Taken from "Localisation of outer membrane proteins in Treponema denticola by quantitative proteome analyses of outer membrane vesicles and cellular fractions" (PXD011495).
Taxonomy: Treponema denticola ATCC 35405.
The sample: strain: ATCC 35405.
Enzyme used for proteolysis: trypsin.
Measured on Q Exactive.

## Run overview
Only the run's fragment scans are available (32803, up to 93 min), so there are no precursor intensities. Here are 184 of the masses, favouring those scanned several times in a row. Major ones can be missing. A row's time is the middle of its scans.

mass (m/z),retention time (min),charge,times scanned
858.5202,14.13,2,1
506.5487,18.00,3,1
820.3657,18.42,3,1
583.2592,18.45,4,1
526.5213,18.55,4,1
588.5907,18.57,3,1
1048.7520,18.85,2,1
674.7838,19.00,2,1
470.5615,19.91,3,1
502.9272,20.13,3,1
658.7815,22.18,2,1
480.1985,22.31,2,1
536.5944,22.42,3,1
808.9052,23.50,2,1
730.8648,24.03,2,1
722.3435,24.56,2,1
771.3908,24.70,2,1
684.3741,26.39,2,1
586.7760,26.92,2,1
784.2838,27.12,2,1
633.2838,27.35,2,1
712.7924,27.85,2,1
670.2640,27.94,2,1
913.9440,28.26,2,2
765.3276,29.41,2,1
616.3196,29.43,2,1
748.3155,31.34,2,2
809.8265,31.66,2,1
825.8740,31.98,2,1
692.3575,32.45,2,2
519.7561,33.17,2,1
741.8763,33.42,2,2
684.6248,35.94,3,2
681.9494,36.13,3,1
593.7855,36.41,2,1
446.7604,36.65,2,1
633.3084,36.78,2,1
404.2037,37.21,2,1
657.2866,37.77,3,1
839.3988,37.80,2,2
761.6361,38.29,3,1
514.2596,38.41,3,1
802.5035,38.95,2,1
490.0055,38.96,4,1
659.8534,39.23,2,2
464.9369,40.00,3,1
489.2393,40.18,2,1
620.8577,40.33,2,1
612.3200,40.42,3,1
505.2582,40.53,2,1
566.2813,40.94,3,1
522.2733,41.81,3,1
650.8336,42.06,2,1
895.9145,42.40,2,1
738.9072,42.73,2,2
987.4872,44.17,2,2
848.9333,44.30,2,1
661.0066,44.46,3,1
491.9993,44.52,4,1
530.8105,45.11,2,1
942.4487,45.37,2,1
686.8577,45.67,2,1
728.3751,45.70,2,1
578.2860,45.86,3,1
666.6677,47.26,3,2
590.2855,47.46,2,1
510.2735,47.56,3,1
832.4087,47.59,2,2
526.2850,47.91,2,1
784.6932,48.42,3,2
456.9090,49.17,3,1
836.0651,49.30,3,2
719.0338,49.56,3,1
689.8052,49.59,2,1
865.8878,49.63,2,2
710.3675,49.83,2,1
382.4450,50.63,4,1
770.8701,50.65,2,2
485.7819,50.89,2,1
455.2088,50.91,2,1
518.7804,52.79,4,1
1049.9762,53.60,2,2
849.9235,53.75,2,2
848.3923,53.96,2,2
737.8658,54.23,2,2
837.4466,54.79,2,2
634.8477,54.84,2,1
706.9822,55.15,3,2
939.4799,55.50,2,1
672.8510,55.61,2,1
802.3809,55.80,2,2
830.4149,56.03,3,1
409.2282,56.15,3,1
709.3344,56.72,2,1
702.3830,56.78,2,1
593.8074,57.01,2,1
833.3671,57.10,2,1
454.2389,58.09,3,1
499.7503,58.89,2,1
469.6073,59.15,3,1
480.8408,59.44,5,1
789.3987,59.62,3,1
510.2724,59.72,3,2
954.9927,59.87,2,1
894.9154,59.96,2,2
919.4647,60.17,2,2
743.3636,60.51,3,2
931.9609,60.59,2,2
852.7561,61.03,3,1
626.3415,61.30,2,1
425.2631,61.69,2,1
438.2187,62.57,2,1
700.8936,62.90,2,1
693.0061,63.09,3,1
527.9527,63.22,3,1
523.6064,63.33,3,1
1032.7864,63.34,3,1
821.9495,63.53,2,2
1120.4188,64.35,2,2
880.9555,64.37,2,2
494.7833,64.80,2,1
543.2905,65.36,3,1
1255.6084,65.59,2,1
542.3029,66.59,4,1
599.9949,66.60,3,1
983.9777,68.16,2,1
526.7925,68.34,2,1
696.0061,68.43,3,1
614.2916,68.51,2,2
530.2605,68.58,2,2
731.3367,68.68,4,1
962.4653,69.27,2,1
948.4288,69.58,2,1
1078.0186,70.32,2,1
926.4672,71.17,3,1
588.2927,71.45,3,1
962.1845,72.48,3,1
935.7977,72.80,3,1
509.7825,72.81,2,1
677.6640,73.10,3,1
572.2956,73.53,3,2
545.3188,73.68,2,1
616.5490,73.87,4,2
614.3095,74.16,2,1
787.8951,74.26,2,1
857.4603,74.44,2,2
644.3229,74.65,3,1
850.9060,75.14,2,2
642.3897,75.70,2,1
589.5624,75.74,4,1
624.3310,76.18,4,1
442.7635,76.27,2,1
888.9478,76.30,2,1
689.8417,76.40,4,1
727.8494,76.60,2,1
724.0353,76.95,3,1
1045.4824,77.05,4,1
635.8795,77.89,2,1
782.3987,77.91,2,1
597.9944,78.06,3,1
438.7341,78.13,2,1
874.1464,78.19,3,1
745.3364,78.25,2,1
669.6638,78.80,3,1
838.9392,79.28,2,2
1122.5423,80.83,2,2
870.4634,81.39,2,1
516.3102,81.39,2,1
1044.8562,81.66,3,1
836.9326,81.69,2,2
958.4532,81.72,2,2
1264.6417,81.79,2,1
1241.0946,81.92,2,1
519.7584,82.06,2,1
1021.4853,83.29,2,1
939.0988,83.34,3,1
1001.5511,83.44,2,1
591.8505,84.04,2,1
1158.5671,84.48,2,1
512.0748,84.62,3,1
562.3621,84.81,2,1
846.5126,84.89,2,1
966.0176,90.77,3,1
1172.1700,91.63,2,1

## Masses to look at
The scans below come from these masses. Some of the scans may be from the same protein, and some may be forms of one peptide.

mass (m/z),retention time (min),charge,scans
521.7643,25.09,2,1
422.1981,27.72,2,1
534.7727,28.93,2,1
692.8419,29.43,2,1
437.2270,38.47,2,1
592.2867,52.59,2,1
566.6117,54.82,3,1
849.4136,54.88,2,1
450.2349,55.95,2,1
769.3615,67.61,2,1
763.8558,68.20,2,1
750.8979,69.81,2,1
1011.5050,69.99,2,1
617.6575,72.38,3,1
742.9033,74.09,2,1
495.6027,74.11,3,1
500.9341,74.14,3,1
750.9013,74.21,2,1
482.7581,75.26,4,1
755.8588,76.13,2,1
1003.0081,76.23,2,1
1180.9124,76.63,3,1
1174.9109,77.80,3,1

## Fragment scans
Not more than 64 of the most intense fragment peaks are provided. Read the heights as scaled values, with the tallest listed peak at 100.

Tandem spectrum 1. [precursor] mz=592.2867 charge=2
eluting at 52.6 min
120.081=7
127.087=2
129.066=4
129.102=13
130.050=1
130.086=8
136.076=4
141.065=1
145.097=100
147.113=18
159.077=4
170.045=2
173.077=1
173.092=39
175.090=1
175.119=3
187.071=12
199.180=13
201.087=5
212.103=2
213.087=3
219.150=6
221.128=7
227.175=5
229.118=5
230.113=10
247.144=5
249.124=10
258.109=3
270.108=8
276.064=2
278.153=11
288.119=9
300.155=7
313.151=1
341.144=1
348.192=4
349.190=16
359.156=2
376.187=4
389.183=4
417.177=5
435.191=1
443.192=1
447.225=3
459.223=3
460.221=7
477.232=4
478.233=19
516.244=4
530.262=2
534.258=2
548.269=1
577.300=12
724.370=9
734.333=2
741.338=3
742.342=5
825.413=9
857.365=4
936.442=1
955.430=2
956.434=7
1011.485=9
What each peak is: 120.081 (Imm-F); 129.066 (internal AG); 129.102 (y1-H2O); 130.086 (y1-NH3); 145.097 (a2); 147.113 (y1); 159.077 (internal GE-CO); 173.092 (b2); 187.071 (internal GE); 201.087 (internal EA); 212.103 (b3-H2O); 219.150 (internal FV-CO); 221.128 (internal TF-CO); 229.118 (internal VE); 230.113 (b3); 247.144 (internal FV); 249.124 (internal TF); 258.109 (internal AGE); 270.108 (internal GET-H2O); 278.153 (y2); 288.119 (internal GET); 300.155 (internal VEA); 341.144 (b4-H2O); 348.192 (internal TFV); 349.190 (y3); 359.156 (b4); 376.187 (internal FVE); 447.225 (internal FVEA); 460.221 (y4-H2O); 477.232 (internal ETFV); 478.233 (y4); 577.300 (y5); 724.370 (y6); 825.413 (y7); 936.442 (y8-H2O); 1011.485 (y9)
ID: TAGETFVEAMK (confidence 99%)
From: Lipoprotein (TDE_0186, Q73RA5)

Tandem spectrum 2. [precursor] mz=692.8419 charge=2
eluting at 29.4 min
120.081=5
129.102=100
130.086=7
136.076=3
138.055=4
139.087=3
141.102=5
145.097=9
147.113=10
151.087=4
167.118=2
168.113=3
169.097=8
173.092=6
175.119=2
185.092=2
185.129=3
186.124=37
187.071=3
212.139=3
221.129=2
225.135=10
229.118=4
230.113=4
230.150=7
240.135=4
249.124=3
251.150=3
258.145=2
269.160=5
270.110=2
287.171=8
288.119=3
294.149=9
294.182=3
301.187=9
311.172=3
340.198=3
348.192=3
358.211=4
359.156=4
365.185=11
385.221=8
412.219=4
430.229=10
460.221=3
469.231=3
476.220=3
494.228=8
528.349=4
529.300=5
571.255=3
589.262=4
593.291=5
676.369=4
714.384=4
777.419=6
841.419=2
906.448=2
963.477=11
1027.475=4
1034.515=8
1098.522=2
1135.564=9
What each peak is: 120.081 (Imm-F); 129.102 (y1-H2O); 130.086 (y1-NH3); 147.113 (y1); 168.113 (b2-H2O); 169.097 (b2-NH3); 186.124 (b2); 230.113 (internal TAG); 230.150 (y2-CH4SO); 269.160 (b3-H2O); 270.110 (internal GET-H2O); 287.171 (b3); 288.119 (internal GET); 294.149 (y2); 301.187 (y3-CH4SO); 340.198 (b4-H2O); 348.192 (internal TFV); 358.211 (b4); 359.156 (internal TAGE); 365.185 (y3); 430.229 (y4-CH4SO); 476.220 (y4-H2O); 494.228 (y4); 529.300 (y5-CH4SO); 593.291 (y5); 676.369 (y6-CH4SO); 777.419 (y7-CH4SO); 841.419 (y7); 963.477 (y9-CH4SO); 1027.475 (y9); 1034.515 (y10-CH4SO); 1098.522 (y10); 1135.564 (y11-CH4SO)
ID: GKTAGETFVEAM[Oxidation]K (confidence 99%)
From: Lipoprotein (TDE_0186, Q73RA5)

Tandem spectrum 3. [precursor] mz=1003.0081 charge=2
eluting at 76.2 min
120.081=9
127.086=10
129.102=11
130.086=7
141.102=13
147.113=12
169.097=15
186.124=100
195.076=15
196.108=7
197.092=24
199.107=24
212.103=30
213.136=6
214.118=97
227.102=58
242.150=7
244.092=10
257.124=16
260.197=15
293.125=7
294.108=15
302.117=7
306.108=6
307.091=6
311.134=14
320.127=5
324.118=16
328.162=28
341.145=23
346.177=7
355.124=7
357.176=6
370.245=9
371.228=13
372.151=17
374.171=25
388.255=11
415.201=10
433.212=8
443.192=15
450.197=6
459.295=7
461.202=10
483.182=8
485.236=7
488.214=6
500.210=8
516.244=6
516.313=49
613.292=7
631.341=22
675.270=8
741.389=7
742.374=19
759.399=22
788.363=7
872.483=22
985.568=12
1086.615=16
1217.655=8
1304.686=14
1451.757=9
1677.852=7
What each peak is: 120.081 (Imm-F); 129.102 (y1-H2O); 130.086 (y1-NH3); 147.113 (y1); 186.124 (a2); 196.108 (b2-H2O); 197.092 (b2-NH3); 199.107 (internal PE-CO); 212.103 (internal NP); 214.118 (b2); 227.102 (internal PE); 242.150 (internal IQ); 244.092 (internal QD); 257.124 (internal GAQ); 260.197 (y2); 302.117 (internal SMT-H2O); 311.134 (b3-NH3); 320.127 (internal SMT); 328.162 (b3); 341.145 (internal NPE); 346.177 (internal MTL); 357.176 (internal IQD); 370.245 (y3-H2O); 371.228 (y3-NH3); 372.151 (internal QDGA); 374.171 (internal PEF); 388.255 (y3); 433.212 (internal SMTL); 459.295 (y4); 461.202 (internal PEFS); 488.214 (internal NPEF); 516.313 (y5); 631.341 (y6); 741.389 (y7-H2O); 742.374 (y7-NH3); 759.399 (y7); 788.363 (b7); 872.483 (y8); 985.568 (y9); 1086.615 (y10); 1217.655 (y11); 1304.686 (y12); 1451.757 (y13); 1677.852 (y15)
ID: NVNPEFSMTLIQDGAQIK (confidence 99%)
From: Lipoprotein (TDE_0186, Q73RA5)

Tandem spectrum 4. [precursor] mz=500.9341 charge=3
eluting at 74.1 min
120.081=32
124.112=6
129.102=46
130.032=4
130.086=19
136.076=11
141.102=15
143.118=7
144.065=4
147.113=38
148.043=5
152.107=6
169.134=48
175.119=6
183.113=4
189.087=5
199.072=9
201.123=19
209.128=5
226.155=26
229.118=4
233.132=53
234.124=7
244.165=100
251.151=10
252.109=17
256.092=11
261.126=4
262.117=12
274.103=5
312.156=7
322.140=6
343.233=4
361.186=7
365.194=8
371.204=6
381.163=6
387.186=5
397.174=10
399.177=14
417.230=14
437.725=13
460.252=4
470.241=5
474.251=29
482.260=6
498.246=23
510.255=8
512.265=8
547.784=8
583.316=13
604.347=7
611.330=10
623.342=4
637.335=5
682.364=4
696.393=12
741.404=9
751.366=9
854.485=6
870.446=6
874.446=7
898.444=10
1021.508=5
What each peak is: 120.081 (Imm-F); 129.102 (y1-H2O); 130.086 (y1-NH3); 147.113 (y1); 226.155 (y2-H2O); 233.132 (a2); 244.165 (y2); 256.092 (internal DTG-H2O); 261.126 (b2); 274.103 (internal DTG); 312.156 (b3-CH4SO); 343.233 (y3); 361.186 (internal NFV); 365.194 (internal LHN); 371.204 (y6^2); 387.186 (internal IDTG); 399.177 (internal HNF); 498.246 (internal HNFV); 512.265 (internal LHNF); 604.347 (y5); 696.393 (b7-CH4SO); 741.404 (y6); 854.485 (y7)
ID: M[Oxidation]IDTGILHNFVPK (confidence 99%)
From: Lipoprotein (TDE_0186, Q73RA5)

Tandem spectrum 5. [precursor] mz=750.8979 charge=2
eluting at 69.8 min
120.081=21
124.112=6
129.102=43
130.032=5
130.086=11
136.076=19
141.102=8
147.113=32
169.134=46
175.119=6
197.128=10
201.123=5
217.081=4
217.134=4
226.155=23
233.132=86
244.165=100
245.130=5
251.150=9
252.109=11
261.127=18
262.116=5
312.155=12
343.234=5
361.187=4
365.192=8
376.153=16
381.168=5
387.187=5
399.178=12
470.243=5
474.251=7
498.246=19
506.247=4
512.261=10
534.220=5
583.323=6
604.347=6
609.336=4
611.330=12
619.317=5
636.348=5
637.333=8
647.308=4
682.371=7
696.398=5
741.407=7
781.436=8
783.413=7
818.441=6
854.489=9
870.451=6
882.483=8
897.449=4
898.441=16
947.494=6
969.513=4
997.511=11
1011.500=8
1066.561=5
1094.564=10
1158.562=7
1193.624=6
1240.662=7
Same neutral mass as scan 4, at another charge, but 4 min earlier. The peaks in common include that scan's b2, y1, y2, y3, y5, y6 and y7.
What each peak is: 120.081 (Imm-F); 129.102 (y1-H2O); 130.086 (y1-NH3); 147.113 (y1); 197.128 (b2-CH4SO); 217.081 (internal DT); 226.155 (y2-H2O); 233.132 (a2); 244.165 (y2); 251.150 (internal LH); 252.109 (internal HN); 261.127 (b2); 262.116 (internal NF); 312.155 (b3-CH4SO); 343.234 (y3); 361.187 (internal NFV); 365.192 (internal LHN); 376.153 (b3); 387.187 (internal IDTG); 399.178 (internal HNF); 498.246 (internal HNFV); 506.247 (b9^2); 512.261 (internal LHNF); 534.220 (b5); 604.347 (y5); 619.317 (a6); 647.308 (b6); 696.398 (b7-CH4SO); 741.407 (y6); 854.489 (y7); 897.449 (b8); 947.494 (b9-CH4SO); 1011.500 (b9); 1094.564 (b10-CH4SO); 1158.562 (b10); 1193.624 (b11-CH4SO); 1240.662 (y11)
ID: M[Oxidation]IDTGILHNFVPK (confidence 99%)
From: Lipoprotein (TDE_0186, Q73RA5)

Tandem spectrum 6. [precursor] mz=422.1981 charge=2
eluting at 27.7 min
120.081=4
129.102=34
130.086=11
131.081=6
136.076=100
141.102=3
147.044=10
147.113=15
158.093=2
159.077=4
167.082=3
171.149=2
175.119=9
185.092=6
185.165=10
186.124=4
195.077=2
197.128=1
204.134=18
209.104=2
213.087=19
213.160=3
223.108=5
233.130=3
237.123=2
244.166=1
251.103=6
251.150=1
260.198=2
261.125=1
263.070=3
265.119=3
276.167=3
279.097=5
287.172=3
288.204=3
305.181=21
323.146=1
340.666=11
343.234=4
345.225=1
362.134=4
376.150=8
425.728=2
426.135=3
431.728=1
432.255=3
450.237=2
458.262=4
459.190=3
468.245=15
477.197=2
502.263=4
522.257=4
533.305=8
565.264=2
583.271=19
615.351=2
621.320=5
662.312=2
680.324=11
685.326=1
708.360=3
What each peak is: 129.102 (y1-H2O); 130.086 (y1-NH3); 131.081 (internal TG-CO); 136.076 (Imm-Y); 147.113 (y1); 159.077 (internal TG); 185.092 (internal PD-CO); 186.124 (y2-H2O); 204.134 (y2); 213.087 (internal PD); 233.130 (a2); 237.123 (internal YT-CO); 251.103 (internal DY-CO); 261.125 (b2); 265.119 (internal YT); 279.097 (internal DY); 287.172 (y3-H2O); 305.181 (y3); 340.666 (y6^2); 376.150 (b3); 450.237 (y4-H2O); 468.245 (y4); 477.197 (internal PDYT); 565.264 (y5-H2O); 583.271 (y5); 662.312 (y6-H2O); 680.324 (y6)
ID: YPDYTGK (confidence 99%)
From: Lipoprotein (TDE_0186, Q73RA5)

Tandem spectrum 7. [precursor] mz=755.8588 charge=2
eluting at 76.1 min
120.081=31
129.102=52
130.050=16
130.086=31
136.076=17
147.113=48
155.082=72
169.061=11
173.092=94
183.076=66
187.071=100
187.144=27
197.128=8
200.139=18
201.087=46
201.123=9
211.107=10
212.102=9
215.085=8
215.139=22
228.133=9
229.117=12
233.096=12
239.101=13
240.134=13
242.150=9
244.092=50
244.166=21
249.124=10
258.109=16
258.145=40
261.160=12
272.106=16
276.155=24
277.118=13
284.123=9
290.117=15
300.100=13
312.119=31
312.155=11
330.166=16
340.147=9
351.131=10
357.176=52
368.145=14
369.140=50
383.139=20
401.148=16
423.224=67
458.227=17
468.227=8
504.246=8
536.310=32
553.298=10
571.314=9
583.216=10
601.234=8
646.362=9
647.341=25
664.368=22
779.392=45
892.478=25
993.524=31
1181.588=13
What each peak is: 120.081 (Imm-F); 129.102 (y1-H2O); 130.086 (y1-NH3); 147.113 (y1); 169.061 (internal EG-H2O); 173.092 (a2); 183.076 (b2-H2O); 187.071 (internal EG); 187.144 (internal TL-CO); 197.128 (internal TL-H2O); 201.087 (b2); 201.123 (internal LD-CO); 215.085 (internal MT-H2O); 215.139 (internal TL); 229.117 (internal LD); 233.096 (internal MT); 242.150 (internal QL); 244.092 (internal DQ); 249.124 (internal FE-CO); 258.109 (internal AEG); 258.145 (y2-H2O); 261.160 (internal LF); 272.106 (internal GMT-H2O); 276.155 (y2); 277.118 (internal FE); 290.117 (internal GMT); 312.119 (b3-H2O); 312.155 (internal TLD-H2O); 330.166 (internal TLD); 357.176 (internal LDQ); 369.140 (b4-H2O); 423.224 (y3); 458.227 (internal TLDQ); 504.246 (internal DQLF); 536.310 (y4); 601.234 (b6-H2O); 646.362 (y5-H2O); 647.341 (y5-NH3); 664.368 (y5); 779.392 (y6); 892.478 (y7); 993.524 (y8); 1181.588 (y10)
ID: EAEGMTLDQLFEK (confidence 99%)
From: Lipoprotein (TDE_0186, Q73RA5)

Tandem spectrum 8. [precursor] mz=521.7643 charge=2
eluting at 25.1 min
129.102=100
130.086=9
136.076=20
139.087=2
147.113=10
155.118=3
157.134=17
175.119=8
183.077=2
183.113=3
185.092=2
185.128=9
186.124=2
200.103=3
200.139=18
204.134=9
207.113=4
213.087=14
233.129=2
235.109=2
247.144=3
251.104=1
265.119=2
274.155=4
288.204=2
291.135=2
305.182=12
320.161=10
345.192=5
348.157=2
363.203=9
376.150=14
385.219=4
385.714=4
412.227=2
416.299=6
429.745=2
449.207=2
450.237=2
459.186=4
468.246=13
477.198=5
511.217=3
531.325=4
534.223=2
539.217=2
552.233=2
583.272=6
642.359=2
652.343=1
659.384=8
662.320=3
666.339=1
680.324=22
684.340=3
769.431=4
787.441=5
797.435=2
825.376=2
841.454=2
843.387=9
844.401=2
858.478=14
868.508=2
Compared with scan 6, the neutral mass is about 199.13 Da heavier. The peaks in common include scan 6's y1, y2, y3, y4, y5 and y6.
What each peak is: 129.102 (y1-H2O); 130.086 (y1-NH3); 136.076 (Imm-Y); 147.113 (y1); 183.113 (b2-NH3); 186.124 (y2-H2O); 200.139 (b2); 204.134 (y2); 305.182 (y3); 345.192 (b3-H2O); 363.203 (b3); 376.150 (internal YPD); 450.237 (y4-H2O); 468.246 (y4); 477.198 (internal PDYT); 534.223 (internal PDYTG); 539.217 (internal YPDY); 583.272 (y5); 662.320 (y6-H2O); 680.324 (y6); 825.376 (y7-H2O); 843.387 (y7)
ID: AKYPDYTGK (confidence 99%)
From: Lipoprotein (TDE_0186, Q73RA5)

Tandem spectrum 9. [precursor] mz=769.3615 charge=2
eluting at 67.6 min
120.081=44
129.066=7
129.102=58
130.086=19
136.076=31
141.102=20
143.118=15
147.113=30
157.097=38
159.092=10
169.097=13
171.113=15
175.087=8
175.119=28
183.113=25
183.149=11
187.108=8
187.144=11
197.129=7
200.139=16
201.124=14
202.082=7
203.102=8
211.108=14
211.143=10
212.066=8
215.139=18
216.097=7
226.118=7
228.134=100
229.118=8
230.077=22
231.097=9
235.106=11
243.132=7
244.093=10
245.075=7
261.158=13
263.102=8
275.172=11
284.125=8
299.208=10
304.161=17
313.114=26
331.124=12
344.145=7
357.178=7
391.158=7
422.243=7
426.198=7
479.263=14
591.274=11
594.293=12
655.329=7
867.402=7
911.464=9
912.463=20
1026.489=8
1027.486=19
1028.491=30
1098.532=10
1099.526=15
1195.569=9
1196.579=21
What each peak is: 120.081 (Imm-F); 129.102 (y1-H2O); 130.086 (y1-NH3); 147.113 (y1); 202.082 (a2); 212.066 (b2-H2O); 230.077 (b2); 261.158 (y2); 313.114 (b3-H2O); 331.124 (b3); 426.198 (b4-H2O); 591.274 (b5)
ID: NN[Deamidated]TIFDQLTNDNK (confidence 50%); N[Deamidated]NTIFDQLTNDNK (confidence 30%); none of these (confidence 20%)
These differ only in where the modification sits.
From: Lipoprotein (TDE_0186, Q73RA5), if the peptide is right

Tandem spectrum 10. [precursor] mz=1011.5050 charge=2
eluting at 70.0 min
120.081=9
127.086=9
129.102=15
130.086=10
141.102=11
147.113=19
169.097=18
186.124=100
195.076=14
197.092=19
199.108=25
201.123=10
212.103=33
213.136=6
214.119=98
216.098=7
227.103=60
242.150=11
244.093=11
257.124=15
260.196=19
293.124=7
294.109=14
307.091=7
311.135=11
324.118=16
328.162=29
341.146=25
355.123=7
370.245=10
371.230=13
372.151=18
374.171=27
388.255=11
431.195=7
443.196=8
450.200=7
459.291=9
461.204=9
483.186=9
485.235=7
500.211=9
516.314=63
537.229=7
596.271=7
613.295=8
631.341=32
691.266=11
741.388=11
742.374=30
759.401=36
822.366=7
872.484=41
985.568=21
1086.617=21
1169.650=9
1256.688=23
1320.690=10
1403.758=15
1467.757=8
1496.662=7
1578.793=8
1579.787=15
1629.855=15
What each peak is: 120.081 (Imm-F); 129.102 (y1-H2O); 130.086 (y1-NH3); 147.113 (y1); 186.124 (a2); 197.092 (b2-NH3); 199.108 (internal PE-CO); 212.103 (internal NP); 214.119 (b2); 216.098 (internal QD-CO); 227.103 (internal PE); 242.150 (internal IQ); 244.093 (internal QD); 257.124 (internal GAQ); 260.196 (y2); 311.135 (b3-NH3); 328.162 (b3); 341.146 (internal NPE); 370.245 (y3-H2O); 371.230 (y3-NH3); 372.151 (internal QDGA); 374.171 (internal PEF); 388.255 (y3); 459.291 (y4); 461.204 (internal PEFS); 516.314 (y5); 537.229 (b5-NH3); 631.341 (y6); 741.388 (y7-H2O); 742.374 (y7-NH3); 759.401 (y7); 872.484 (y8); 985.568 (y9); 1086.617 (y10); 1169.650 (y11-CH4SO); 1256.688 (y12-CH4SO); 1320.690 (y12); 1403.758 (y13-CH4SO); 1467.757 (y13); 1578.793 (y14-H2O); 1579.787 (y14-H2O 13C); 1629.855 (y15-CH4SO)
ID: NVNPEFSM[Oxidation]TLIQDGAQIK via the M+1 peak (confidence 99%)
From: Lipoprotein (TDE_0186, Q73RA5)

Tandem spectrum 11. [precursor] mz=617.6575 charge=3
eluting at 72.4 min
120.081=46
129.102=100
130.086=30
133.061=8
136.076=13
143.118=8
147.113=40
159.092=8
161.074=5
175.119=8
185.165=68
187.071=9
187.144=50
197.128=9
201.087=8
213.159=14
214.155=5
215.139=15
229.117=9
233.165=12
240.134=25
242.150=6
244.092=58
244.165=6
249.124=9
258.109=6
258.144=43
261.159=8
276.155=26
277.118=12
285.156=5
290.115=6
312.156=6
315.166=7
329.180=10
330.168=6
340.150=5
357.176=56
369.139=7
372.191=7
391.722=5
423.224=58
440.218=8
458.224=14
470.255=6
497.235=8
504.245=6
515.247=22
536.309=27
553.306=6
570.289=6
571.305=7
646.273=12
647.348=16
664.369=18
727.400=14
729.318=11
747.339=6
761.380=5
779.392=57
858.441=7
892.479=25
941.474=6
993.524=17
Against scan 7, the neutral mass is about 340.25 Da heavier. Shared peaks include scan 7's y1, y2, y3, y4, y5, y6, y7 and y8.
What each peak is: 120.081 (Imm-F); 129.102 (y1-H2O); 130.086 (y1-NH3); 147.113 (y1); 185.165 (a2); 187.071 (internal EG); 187.144 (internal TL-CO); 197.128 (internal TL-H2O); 201.087 (internal EA); 213.159 (b2); 214.155 (internal QL-CO); 215.139 (internal TL); 229.117 (internal LD); 233.165 (internal LF-CO); 242.150 (internal QL); 244.092 (internal DQ); 249.124 (internal FE-CO); 258.109 (internal AEG); 258.144 (y2-H2O); 261.159 (internal LF); 276.155 (y2); 277.118 (internal FE); 290.115 (internal GMT); 312.156 (internal TLD-H2O); 329.180 (internal KEA); 330.168 (internal TLD); 357.176 (internal LDQ); 423.224 (y3); 458.224 (internal KEAE); 504.245 (y13^3); 536.309 (y4); 664.369 (y5); 727.400 (b7); 747.339 (y13-NH3^2); 761.380 (y6-H2O); 779.392 (y6); 858.441 (b8); 892.479 (y7); 941.474 (b9-H2O); 993.524 (y8)
ID: VIKEAEGMTLDQLFEK (confidence 99%)
From: Lipoprotein (TDE_0186, Q73RA5)

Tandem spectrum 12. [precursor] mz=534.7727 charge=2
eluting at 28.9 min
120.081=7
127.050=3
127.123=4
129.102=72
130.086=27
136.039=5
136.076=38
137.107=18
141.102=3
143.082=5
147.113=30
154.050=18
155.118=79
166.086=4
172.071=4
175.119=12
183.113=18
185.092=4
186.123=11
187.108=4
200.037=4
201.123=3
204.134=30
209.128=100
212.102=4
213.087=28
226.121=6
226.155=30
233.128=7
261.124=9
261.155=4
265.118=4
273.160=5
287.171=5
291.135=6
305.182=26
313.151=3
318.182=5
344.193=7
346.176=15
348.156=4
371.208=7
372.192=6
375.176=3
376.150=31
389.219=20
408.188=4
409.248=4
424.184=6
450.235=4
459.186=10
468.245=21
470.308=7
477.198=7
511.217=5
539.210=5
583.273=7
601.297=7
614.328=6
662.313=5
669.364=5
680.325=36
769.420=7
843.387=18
Relative to scan 8, this peptide measures about 26.02 Da heavier. Shared peaks include scan 8's y1, y2, y3, y4, y5, y6 and y7. Moved by the same mass: that scan's b2 to 226.155, b3 to 389.219.
What each peak is: 129.102 (y1-H2O); 130.086 (y1-NH3); 136.076 (Imm-Y); 147.113 (y1); 185.092 (internal PD-CO); 186.123 (y2-H2O); 187.108 (y2-NH3); 204.134 (y2); 209.128 (b2-NH3); 213.087 (internal PD); 226.155 (b2); 233.128 (internal YP-CO); 261.124 (internal YP); 265.118 (internal YT); 287.171 (y3-H2O); 305.182 (y3); 371.208 (b3-H2O); 372.192 (b3-NH3); 376.150 (internal YPD); 389.219 (b3); 450.235 (y4-H2O); 468.245 (y4); 477.198 (internal PDYT); 539.210 (internal YPDY); 583.273 (y5); 601.297 (b5); 662.313 (y6-H2O); 680.325 (y6); 843.387 (y7)
ID: [Delta:H(2)C(2)]-AKYPDYTGK (confidence 90%)
From: Lipoprotein (TDE_0186, Q73RA5)

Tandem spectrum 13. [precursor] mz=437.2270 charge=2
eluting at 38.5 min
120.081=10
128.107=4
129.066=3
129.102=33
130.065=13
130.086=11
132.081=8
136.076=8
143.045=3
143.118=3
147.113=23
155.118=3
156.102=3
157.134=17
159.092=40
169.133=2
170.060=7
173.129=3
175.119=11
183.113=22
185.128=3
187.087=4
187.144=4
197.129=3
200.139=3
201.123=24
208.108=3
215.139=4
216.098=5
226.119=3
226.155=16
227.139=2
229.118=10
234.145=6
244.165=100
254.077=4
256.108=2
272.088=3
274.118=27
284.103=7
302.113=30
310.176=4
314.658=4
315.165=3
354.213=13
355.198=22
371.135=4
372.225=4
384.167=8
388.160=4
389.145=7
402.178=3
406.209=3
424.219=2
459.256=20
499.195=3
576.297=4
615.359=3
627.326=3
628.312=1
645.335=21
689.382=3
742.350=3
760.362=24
What each peak is: 129.102 (y1-H2O); 130.086 (y1-NH3); 147.113 (y1); 159.092 (Imm-W); 201.123 (a2); 216.098 (internal SQ); 226.119 (internal QP); 226.155 (y2-H2O); 227.139 (y2-NH3); 229.118 (b2); 244.165 (y2); 256.108 (internal WS-H2O); 274.118 (internal WS); 302.113 (internal DW); 314.658 (y5-NH3^2); 354.213 (y3-H2O); 355.198 (y3-NH3); 371.135 (internal DWS-H2O); 372.225 (y3); 384.167 (internal WSQ-H2O); 389.145 (internal DWS); 402.178 (internal WSQ); 459.256 (y4); 627.326 (y5-H2O); 628.312 (y5-NH3); 645.335 (y5); 742.350 (y6-H2O); 760.362 (y6)
ID: IDWSQPK (confidence 99%)
From: Lipoprotein (TDE_0186, Q73RA5)

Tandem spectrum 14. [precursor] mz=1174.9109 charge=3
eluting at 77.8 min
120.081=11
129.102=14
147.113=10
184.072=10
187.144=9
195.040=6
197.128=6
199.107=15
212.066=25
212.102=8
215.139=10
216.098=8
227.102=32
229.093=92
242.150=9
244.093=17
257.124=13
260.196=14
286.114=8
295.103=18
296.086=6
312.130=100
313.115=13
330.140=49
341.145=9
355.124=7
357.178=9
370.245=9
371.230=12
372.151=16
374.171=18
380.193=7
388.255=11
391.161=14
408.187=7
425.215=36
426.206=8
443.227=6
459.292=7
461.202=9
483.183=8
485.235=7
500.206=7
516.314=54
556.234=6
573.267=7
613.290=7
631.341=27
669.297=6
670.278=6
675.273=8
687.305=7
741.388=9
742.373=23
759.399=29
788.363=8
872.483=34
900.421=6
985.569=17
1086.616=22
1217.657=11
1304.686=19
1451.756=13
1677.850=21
Compared with scan 3, the neutral mass is about 1517.71 Da heavier. The peaks in common include scan 3's y7, y8, y9, y10, y11, y12, y13 and y15.
What each peak is: 120.081 (Imm-F); 129.102 (y1-H2O); 147.113 (y1); 187.144 (internal TI-CO); 197.128 (internal TI-H2O); 199.107 (internal PE-CO); 212.066 (b2-NH3); 212.102 (internal NP); 215.139 (internal TI); 216.098 (internal NT); 227.102 (internal PE); 229.093 (b2); 242.150 (internal QL); 244.093 (internal DQ); 257.124 (internal GAQ); 260.196 (y2); 312.130 (b3-H2O); 313.115 (b3-NH3); 330.140 (b3); 341.145 (internal NPE); 357.178 (internal DQL); 370.245 (y3-H2O); 371.230 (y3-NH3); 372.151 (internal QDGA); 374.171 (internal PEF); 388.255 (y3); 391.161 (internal FDQ); 425.215 (b4-H2O); 443.227 (b4); 459.292 (y4); 461.202 (internal PEFS); 516.314 (y5); 573.267 (b5-NH3); 631.341 (y6); 687.305 (b6-H2O); 741.388 (y7-H2O); 742.373 (y7-NH3); 759.399 (y7); 872.483 (y8); 985.569 (y9); 1086.616 (y10); 1217.657 (y11); 1304.686 (y12); 1451.756 (y13); 1677.850 (y15)
ID: NNTIFDQLTNDNKNVNPEFSMTLIQDGAQIK (confidence 99%)
From: Lipoprotein (TDE_0186, Q73RA5)

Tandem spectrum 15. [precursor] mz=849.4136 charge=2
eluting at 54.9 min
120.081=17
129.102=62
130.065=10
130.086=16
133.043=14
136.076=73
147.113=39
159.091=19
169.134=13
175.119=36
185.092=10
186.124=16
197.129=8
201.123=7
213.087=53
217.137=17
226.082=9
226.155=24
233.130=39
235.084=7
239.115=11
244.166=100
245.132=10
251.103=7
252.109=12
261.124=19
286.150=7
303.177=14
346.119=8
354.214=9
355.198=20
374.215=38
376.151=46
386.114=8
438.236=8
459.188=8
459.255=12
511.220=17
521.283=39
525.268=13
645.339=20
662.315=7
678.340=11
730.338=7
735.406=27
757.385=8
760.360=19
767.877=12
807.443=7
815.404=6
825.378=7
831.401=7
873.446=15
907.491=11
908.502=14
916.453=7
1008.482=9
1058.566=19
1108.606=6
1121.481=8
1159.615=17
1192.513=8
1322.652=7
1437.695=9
Relative to scan 13, this peptide measures about 824.37 Da heavier. The peaks in common include scan 13's y1, y2, y4, y5 and y6.
What each peak is: 129.102 (y1-H2O); 130.086 (y1-NH3); 136.076 (Imm-Y); 147.113 (y1); 159.091 (Imm-W); 185.092 (internal PD-CO); 186.124 (internal GK); 213.087 (internal PD); 226.155 (y2-H2O); 233.130 (a2); 244.166 (y2); 261.124 (b2); 354.214 (y3-H2O); 355.198 (y3-NH3); 376.151 (b3); 459.255 (y4); 645.339 (y5); 662.315 (internal PDYTGK); 760.360 (y6); 767.877 (y13^2); 825.378 (b7); 873.446 (y7); 1058.566 (y9); 1159.615 (y10); 1322.652 (y11); 1437.695 (y12)
ID: YPDYTGKIDWSQPK (confidence 99%)
From: Lipoprotein (TDE_0186, Q73RA5)

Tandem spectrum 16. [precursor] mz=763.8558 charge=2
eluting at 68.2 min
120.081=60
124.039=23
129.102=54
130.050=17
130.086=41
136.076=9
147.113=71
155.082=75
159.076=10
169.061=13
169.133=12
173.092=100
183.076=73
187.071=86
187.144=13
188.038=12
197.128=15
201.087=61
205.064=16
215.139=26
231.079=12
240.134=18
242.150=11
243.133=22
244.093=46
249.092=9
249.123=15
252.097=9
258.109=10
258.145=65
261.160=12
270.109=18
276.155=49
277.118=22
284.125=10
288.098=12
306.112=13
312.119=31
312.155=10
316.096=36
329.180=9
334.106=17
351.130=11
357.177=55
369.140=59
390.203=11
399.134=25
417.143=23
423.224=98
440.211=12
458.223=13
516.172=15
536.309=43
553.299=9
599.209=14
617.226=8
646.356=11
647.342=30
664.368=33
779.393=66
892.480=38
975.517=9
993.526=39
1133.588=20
Compared with scan 7, the neutral mass is about 15.99 Da heavier. Recurring here: scan 7's y1, y2, y3, y4, y5, y6, y7 and y8.
What each peak is: 120.081 (Imm-F); 129.102 (y1-H2O); 130.086 (y1-NH3); 147.113 (y1); 159.076 (internal EG-CO); 169.061 (internal EG-H2O); 173.092 (a2); 183.076 (b2-H2O); 187.071 (internal EG); 187.144 (internal TL-CO); 197.128 (internal TL-H2O); 201.087 (b2); 205.064 (internal GM[Oxidation]); 215.139 (internal TL); 231.079 (internal M[Oxidation]T-H2O); 242.150 (internal QL); 244.093 (internal DQ); 249.092 (internal M[Oxidation]T); 249.123 (internal FE-CO); 258.109 (internal AEG); 258.145 (y2-H2O); 261.160 (internal LF); 276.155 (y2); 277.118 (internal FE); 306.112 (internal GM[Oxidation]T); 312.119 (b3-H2O); 316.096 (internal EGM[Oxidation]-H2O); 334.106 (internal EGM[Oxidation]); 357.177 (internal LDQ); 369.140 (b4-H2O); 390.203 (y6^2); 423.224 (y3); 458.223 (internal TLDQ); 516.172 (b5-H2O); 536.309 (y4); 617.226 (b6-H2O); 646.356 (y5-H2O); 647.342 (y5-NH3); 664.368 (y5); 779.393 (y6); 892.480 (y7); 975.517 (y8-H2O); 993.526 (y8); 1133.588 (y10-CH4SO)
ID: EAEGM[Oxidation]TLDQLFEK (confidence 99%)
From: Lipoprotein (TDE_0186, Q73RA5)

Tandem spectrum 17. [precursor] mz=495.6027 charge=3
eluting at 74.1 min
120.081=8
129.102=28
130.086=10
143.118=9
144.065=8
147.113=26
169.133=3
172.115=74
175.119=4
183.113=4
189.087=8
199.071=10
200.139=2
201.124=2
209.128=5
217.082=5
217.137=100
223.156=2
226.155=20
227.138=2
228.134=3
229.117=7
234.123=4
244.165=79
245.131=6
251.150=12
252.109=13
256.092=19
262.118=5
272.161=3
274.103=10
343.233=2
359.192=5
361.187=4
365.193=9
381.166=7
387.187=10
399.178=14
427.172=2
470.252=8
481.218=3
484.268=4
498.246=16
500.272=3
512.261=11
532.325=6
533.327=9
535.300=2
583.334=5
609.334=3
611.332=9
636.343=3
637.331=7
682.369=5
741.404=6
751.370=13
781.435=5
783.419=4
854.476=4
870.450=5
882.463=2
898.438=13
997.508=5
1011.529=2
Compared with scan 4, the neutral mass is about 15.99 Da lighter. Shared peaks include that scan's y1, y2, y3 and y6. Moved by the same mass: that scan's b2 to 245.131.
What each peak is: 120.081 (Imm-F); 129.102 (y1-H2O); 130.086 (y1-NH3); 147.113 (y1); 217.137 (a2); 226.155 (y2-H2O); 227.138 (y2-NH3); 244.165 (y2); 245.131 (b2); 256.092 (internal DTG-H2O); 272.161 (internal TGI); 274.103 (internal DTG); 343.233 (y3); 361.187 (internal NFV); 365.193 (internal LHN); 387.187 (internal IDTG); 399.178 (internal HNF); 498.246 (internal HNFV); 512.261 (internal LHNF); 741.404 (y6)
ID: MIDTGILHNFVPK (confidence 99%)
From: Lipoprotein (TDE_0186, Q73RA5)

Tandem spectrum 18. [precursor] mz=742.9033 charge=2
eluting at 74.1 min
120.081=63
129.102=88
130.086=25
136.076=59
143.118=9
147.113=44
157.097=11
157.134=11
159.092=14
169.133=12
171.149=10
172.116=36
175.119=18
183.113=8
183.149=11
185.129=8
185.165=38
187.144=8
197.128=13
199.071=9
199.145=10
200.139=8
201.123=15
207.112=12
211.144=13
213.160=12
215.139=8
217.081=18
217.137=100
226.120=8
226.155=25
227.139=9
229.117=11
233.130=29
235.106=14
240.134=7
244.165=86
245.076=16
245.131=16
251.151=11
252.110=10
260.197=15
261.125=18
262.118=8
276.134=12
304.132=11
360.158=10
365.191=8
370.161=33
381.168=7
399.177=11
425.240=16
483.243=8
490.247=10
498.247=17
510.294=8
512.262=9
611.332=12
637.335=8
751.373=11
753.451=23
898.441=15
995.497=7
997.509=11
Same neutral mass as scan 17, in a different charge state and at about the same time. Recurring here: that scan's b2, y1 and y2.
What each peak is: 120.081 (Imm-F); 129.102 (y1-H2O); 130.086 (y1-NH3); 147.113 (y1); 217.137 (a2); 226.155 (y2-H2O); 227.139 (y2-NH3); 244.165 (y2); 245.131 (b2); 360.158 (b3); 365.191 (internal LHN); 399.177 (internal HNF); 498.247 (b9^2); 512.262 (internal LHNF); 995.497 (b9)
ID: MIDTGILHNFVPK (confidence 90%)
From: Lipoprotein (TDE_0186, Q73RA5)

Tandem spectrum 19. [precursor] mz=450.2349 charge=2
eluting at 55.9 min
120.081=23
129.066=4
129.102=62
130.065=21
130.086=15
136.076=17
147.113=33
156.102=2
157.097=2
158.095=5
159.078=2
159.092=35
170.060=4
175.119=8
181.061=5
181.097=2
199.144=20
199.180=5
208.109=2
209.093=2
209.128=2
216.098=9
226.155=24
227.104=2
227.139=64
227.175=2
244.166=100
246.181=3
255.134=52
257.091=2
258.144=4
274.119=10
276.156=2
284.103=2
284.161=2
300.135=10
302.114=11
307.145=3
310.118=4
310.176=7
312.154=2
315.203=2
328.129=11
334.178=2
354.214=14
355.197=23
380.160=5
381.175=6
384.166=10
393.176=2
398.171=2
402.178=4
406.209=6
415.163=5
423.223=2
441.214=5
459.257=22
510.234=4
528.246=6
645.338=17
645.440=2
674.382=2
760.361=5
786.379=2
Compared with scan 13, this peptide measures about 26.02 Da heavier. Recurring here: that scan's y1, y2, y4, y5 and y6. Moved by the same mass: scan 13's b2 to 255.134.
What each peak is: 129.102 (y1-H2O); 130.086 (y1-NH3); 147.113 (y1); 159.092 (Imm-W); 216.098 (internal SQ); 226.155 (y2-H2O); 227.139 (a2); 244.166 (y2); 255.134 (b2); 274.119 (internal WS); 302.114 (internal DW); 354.214 (y3-H2O); 355.197 (y3-NH3); 384.166 (internal WSQ-H2O); 402.178 (internal WSQ); 441.214 (b3); 459.257 (y4); 510.234 (b4-H2O); 528.246 (b4); 645.338 (y5); 760.361 (y6)
ID: [Delta:H(2)C(2)]-IDWSQPK (confidence 90%)
From: Lipoprotein (TDE_0186, Q73RA5)

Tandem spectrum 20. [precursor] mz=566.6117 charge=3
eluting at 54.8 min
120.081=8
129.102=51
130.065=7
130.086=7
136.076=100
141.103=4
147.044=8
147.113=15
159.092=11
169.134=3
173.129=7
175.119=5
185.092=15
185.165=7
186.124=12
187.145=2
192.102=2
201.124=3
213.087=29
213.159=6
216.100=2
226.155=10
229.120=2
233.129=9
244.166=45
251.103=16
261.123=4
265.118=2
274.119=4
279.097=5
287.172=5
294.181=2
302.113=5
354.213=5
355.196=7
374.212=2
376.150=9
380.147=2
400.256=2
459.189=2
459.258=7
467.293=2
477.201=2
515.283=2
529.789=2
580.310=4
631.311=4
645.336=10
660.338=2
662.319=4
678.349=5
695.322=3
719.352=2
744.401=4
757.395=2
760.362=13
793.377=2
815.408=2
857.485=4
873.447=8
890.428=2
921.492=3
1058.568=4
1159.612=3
The same neutral mass as scan 15, at another charge and at about the same time. Shared peaks include scan 15's y1, y2, y4, y5, y6, y7, y9 and y10.
What each peak is: 129.102 (y1-H2O); 130.086 (y1-NH3); 136.076 (Imm-Y); 147.113 (y1); 159.092 (Imm-W); 185.092 (internal PD-CO); 186.124 (internal GK); 201.124 (internal ID-CO); 213.087 (internal PD); 216.100 (internal SQ); 226.155 (y2-H2O); 229.120 (internal ID); 233.129 (a2); 244.166 (y2); 251.103 (internal DY-CO); 261.123 (b2); 265.118 (internal YT); 274.119 (internal WS); 279.097 (internal DY); 287.172 (internal TGK); 302.113 (internal DW); 354.213 (y3-H2O); 355.196 (y3-NH3); 376.150 (b3); 380.147 (internal DYT); 400.256 (internal TGKI); 459.258 (y4); 477.201 (internal PDYT); 529.789 (y9^2); 580.310 (y10^2); 645.336 (y5); 662.319 (internal PDYTGK); 719.352 (y12^2); 760.362 (y6); 873.447 (y7); 1058.568 (y9); 1159.612 (y10)
ID: YPDYTGKIDWSQPK (confidence 99%)
From: Lipoprotein (TDE_0186, Q73RA5)

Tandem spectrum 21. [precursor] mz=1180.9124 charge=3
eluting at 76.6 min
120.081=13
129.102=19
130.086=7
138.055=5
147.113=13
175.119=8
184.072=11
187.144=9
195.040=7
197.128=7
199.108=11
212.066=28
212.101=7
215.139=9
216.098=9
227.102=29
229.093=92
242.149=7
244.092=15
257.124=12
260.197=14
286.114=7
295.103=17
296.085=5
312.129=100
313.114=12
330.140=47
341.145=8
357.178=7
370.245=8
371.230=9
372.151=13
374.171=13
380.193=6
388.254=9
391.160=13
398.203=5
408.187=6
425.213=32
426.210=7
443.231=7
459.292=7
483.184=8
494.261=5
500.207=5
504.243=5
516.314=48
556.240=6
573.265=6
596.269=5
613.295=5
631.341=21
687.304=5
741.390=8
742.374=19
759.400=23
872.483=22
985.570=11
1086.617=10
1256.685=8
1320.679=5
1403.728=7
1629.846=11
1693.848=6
What each peak is: 120.081 (Imm-F); 129.102 (y1-H2O); 130.086 (y1-NH3); 147.113 (y1); 187.144 (internal TI-CO); 197.128 (internal TI-H2O); 199.108 (internal PE-CO); 212.066 (b2-NH3); 212.101 (internal NP); 215.139 (internal TI); 216.098 (internal NT); 227.102 (internal PE); 229.093 (b2); 242.149 (internal QL); 244.092 (internal DQ); 257.124 (internal GAQ); 260.197 (y2); 312.129 (b3-H2O); 313.114 (b3-NH3); 330.140 (b3); 341.145 (internal NPE); 357.178 (internal DQL); 370.245 (y3-H2O); 371.230 (y3-NH3); 372.151 (internal QDGA); 374.171 (internal PEF); 388.254 (y3); 391.160 (internal FDQ); 425.213 (b4-H2O); 459.292 (y4); 504.243 (internal IFDQ); 516.314 (y5); 573.265 (b5-NH3); 631.341 (y6); 687.304 (b6-H2O); 741.390 (y7-H2O); 742.374 (y7-NH3); 759.400 (y7); 872.483 (y8); 985.570 (y9); 1086.617 (y10); 1256.685 (y12-CH4SO); 1320.679 (y12); 1629.846 (y15-CH4SO); 1693.848 (y15)
ID: NNTIFDQLTNDNKNVNPEFSM[Oxidation]TLIQDGAQIK via the M+2 peak (confidence 95%)
From: Lipoprotein (TDE_0186, Q73RA5)

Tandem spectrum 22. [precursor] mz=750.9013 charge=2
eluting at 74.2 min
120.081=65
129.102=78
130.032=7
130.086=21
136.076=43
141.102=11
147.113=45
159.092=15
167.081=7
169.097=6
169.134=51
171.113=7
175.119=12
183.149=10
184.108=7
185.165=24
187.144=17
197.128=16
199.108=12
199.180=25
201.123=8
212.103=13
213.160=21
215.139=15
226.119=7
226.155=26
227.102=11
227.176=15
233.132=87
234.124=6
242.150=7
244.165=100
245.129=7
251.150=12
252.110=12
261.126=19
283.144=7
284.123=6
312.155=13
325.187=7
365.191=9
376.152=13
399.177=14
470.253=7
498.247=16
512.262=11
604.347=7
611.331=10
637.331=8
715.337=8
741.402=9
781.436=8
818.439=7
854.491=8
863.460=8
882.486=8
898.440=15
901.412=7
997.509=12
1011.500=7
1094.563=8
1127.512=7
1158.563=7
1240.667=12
Same precursor as scan 5, but 4 min later. Recurring here: that scan's b9, b10, y1, y2, y5, y6, y7 and y11.
What each peak is: 120.081 (Imm-F); 129.102 (y1-H2O); 130.086 (y1-NH3); 147.113 (y1); 197.128 (b2-CH4SO); 226.155 (y2-H2O); 233.132 (a2); 244.165 (y2); 261.126 (b2); 312.155 (b3-CH4SO); 365.191 (internal LHN); 376.152 (b3); 399.177 (internal HNF); 498.247 (internal HNFV); 512.262 (internal LHNF); 604.347 (y5); 741.402 (y6); 854.491 (y7); 1011.500 (b9); 1094.563 (b10-CH4SO); 1158.563 (b10); 1240.667 (y11)
ID: M[Oxidation]IDTGILHNFVPK (confidence 99%)
From: Lipoprotein (TDE_0186, Q73RA5)

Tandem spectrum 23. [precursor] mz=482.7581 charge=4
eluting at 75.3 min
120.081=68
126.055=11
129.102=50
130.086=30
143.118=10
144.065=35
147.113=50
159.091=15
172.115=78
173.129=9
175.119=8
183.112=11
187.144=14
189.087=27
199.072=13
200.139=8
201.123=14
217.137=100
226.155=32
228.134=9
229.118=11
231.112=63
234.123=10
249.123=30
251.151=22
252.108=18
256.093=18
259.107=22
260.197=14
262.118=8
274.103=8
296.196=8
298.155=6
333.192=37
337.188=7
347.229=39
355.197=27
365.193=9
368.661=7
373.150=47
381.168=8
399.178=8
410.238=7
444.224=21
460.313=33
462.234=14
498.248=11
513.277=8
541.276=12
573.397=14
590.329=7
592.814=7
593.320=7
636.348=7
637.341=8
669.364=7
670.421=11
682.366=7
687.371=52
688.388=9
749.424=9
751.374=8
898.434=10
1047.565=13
What each peak is: 120.081 (Imm-F); 129.102 (y1-H2O); 130.086 (y1-NH3); 147.113 (y1); 159.091 (Imm-W); 217.137 (a2); 256.093 (internal DTG-H2O); 274.103 (internal DTG); 333.192 (y2); 337.188 (internal PKE-H2O); 355.197 (internal PKE); 365.193 (internal LHN); 399.178 (internal HNF); 444.224 (y3-H2O); 462.234 (y3); 498.248 (b9^2); 541.276 (internal PKEW); 590.329 (y4); 592.814 (y9^2); 593.320 (y9^2 13C); 669.364 (y5-H2O); 1047.565 (y8)
ID: MIDTGILHNFVPKEWK (confidence 99%)
From: Lipoprotein (TDE_0186, Q73RA5)

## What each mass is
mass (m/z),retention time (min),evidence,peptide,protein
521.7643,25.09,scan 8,AKYPDYTGK,Lipoprotein (Q73RA5)
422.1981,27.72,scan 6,YPDYTGK,Lipoprotein (Q73RA5)
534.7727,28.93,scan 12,[Delta:H(2)C(2)]-AKYPDYTGK,Lipoprotein (Q73RA5)
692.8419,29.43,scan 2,GKTAGETFVEAM[Oxidation]K,Lipoprotein (Q73RA5)
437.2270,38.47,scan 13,IDWSQPK,Lipoprotein (Q73RA5)
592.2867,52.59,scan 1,TAGETFVEAMK,Lipoprotein (Q73RA5)
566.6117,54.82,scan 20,YPDYTGKIDWSQPK,Lipoprotein (Q73RA5)
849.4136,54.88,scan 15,YPDYTGKIDWSQPK,Lipoprotein (Q73RA5)
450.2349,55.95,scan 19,[Delta:H(2)C(2)]-IDWSQPK,Lipoprotein (Q73RA5)
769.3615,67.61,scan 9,NN[Deamidated]TIFDQLTNDNK (only a guess),"Lipoprotein (Q73RA5), if the peptide is right"
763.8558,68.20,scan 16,EAEGM[Oxidation]TLDQLFEK,Lipoprotein (Q73RA5)
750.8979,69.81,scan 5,M[Oxidation]IDTGILHNFVPK,Lipoprotein (Q73RA5)
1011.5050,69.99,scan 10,NVNPEFSM[Oxidation]TLIQDGAQIK via the M+1 peak,Lipoprotein (Q73RA5)
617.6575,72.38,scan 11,VIKEAEGMTLDQLFEK,Lipoprotein (Q73RA5)
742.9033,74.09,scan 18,MIDTGILHNFVPK,Lipoprotein (Q73RA5)
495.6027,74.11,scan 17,MIDTGILHNFVPK,Lipoprotein (Q73RA5)
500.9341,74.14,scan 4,M[Oxidation]IDTGILHNFVPK,Lipoprotein (Q73RA5)
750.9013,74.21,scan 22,M[Oxidation]IDTGILHNFVPK,Lipoprotein (Q73RA5)
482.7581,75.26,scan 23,MIDTGILHNFVPKEWK,Lipoprotein (Q73RA5)
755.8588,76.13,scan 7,EAEGMTLDQLFEK,Lipoprotein (Q73RA5)
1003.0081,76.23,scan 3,NVNPEFSMTLIQDGAQIK,Lipoprotein (Q73RA5)
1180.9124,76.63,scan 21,NNTIFDQLTNDNKNVNPEFSM[Oxidation]TLIQDGAQIK via the M+2 peak,Lipoprotein (Q73RA5)
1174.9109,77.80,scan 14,NNTIFDQLTNDNKNVNPEFSMTLIQDGAQIK,Lipoprotein (Q73RA5)

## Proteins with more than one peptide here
- Scans 1, 2, 3, 4, 5, 6, 7, 8, 10, 11, 12, 13, 14, 15, 16, 17, 18, 19, 20, 21, 22 and 23: 12 peptides of Lipoprotein (TDE_0186, Q73RA5). These scans cover residues 33-48, 67-126 and 129-144 of its 441 residues. Scan 9 may belong here too.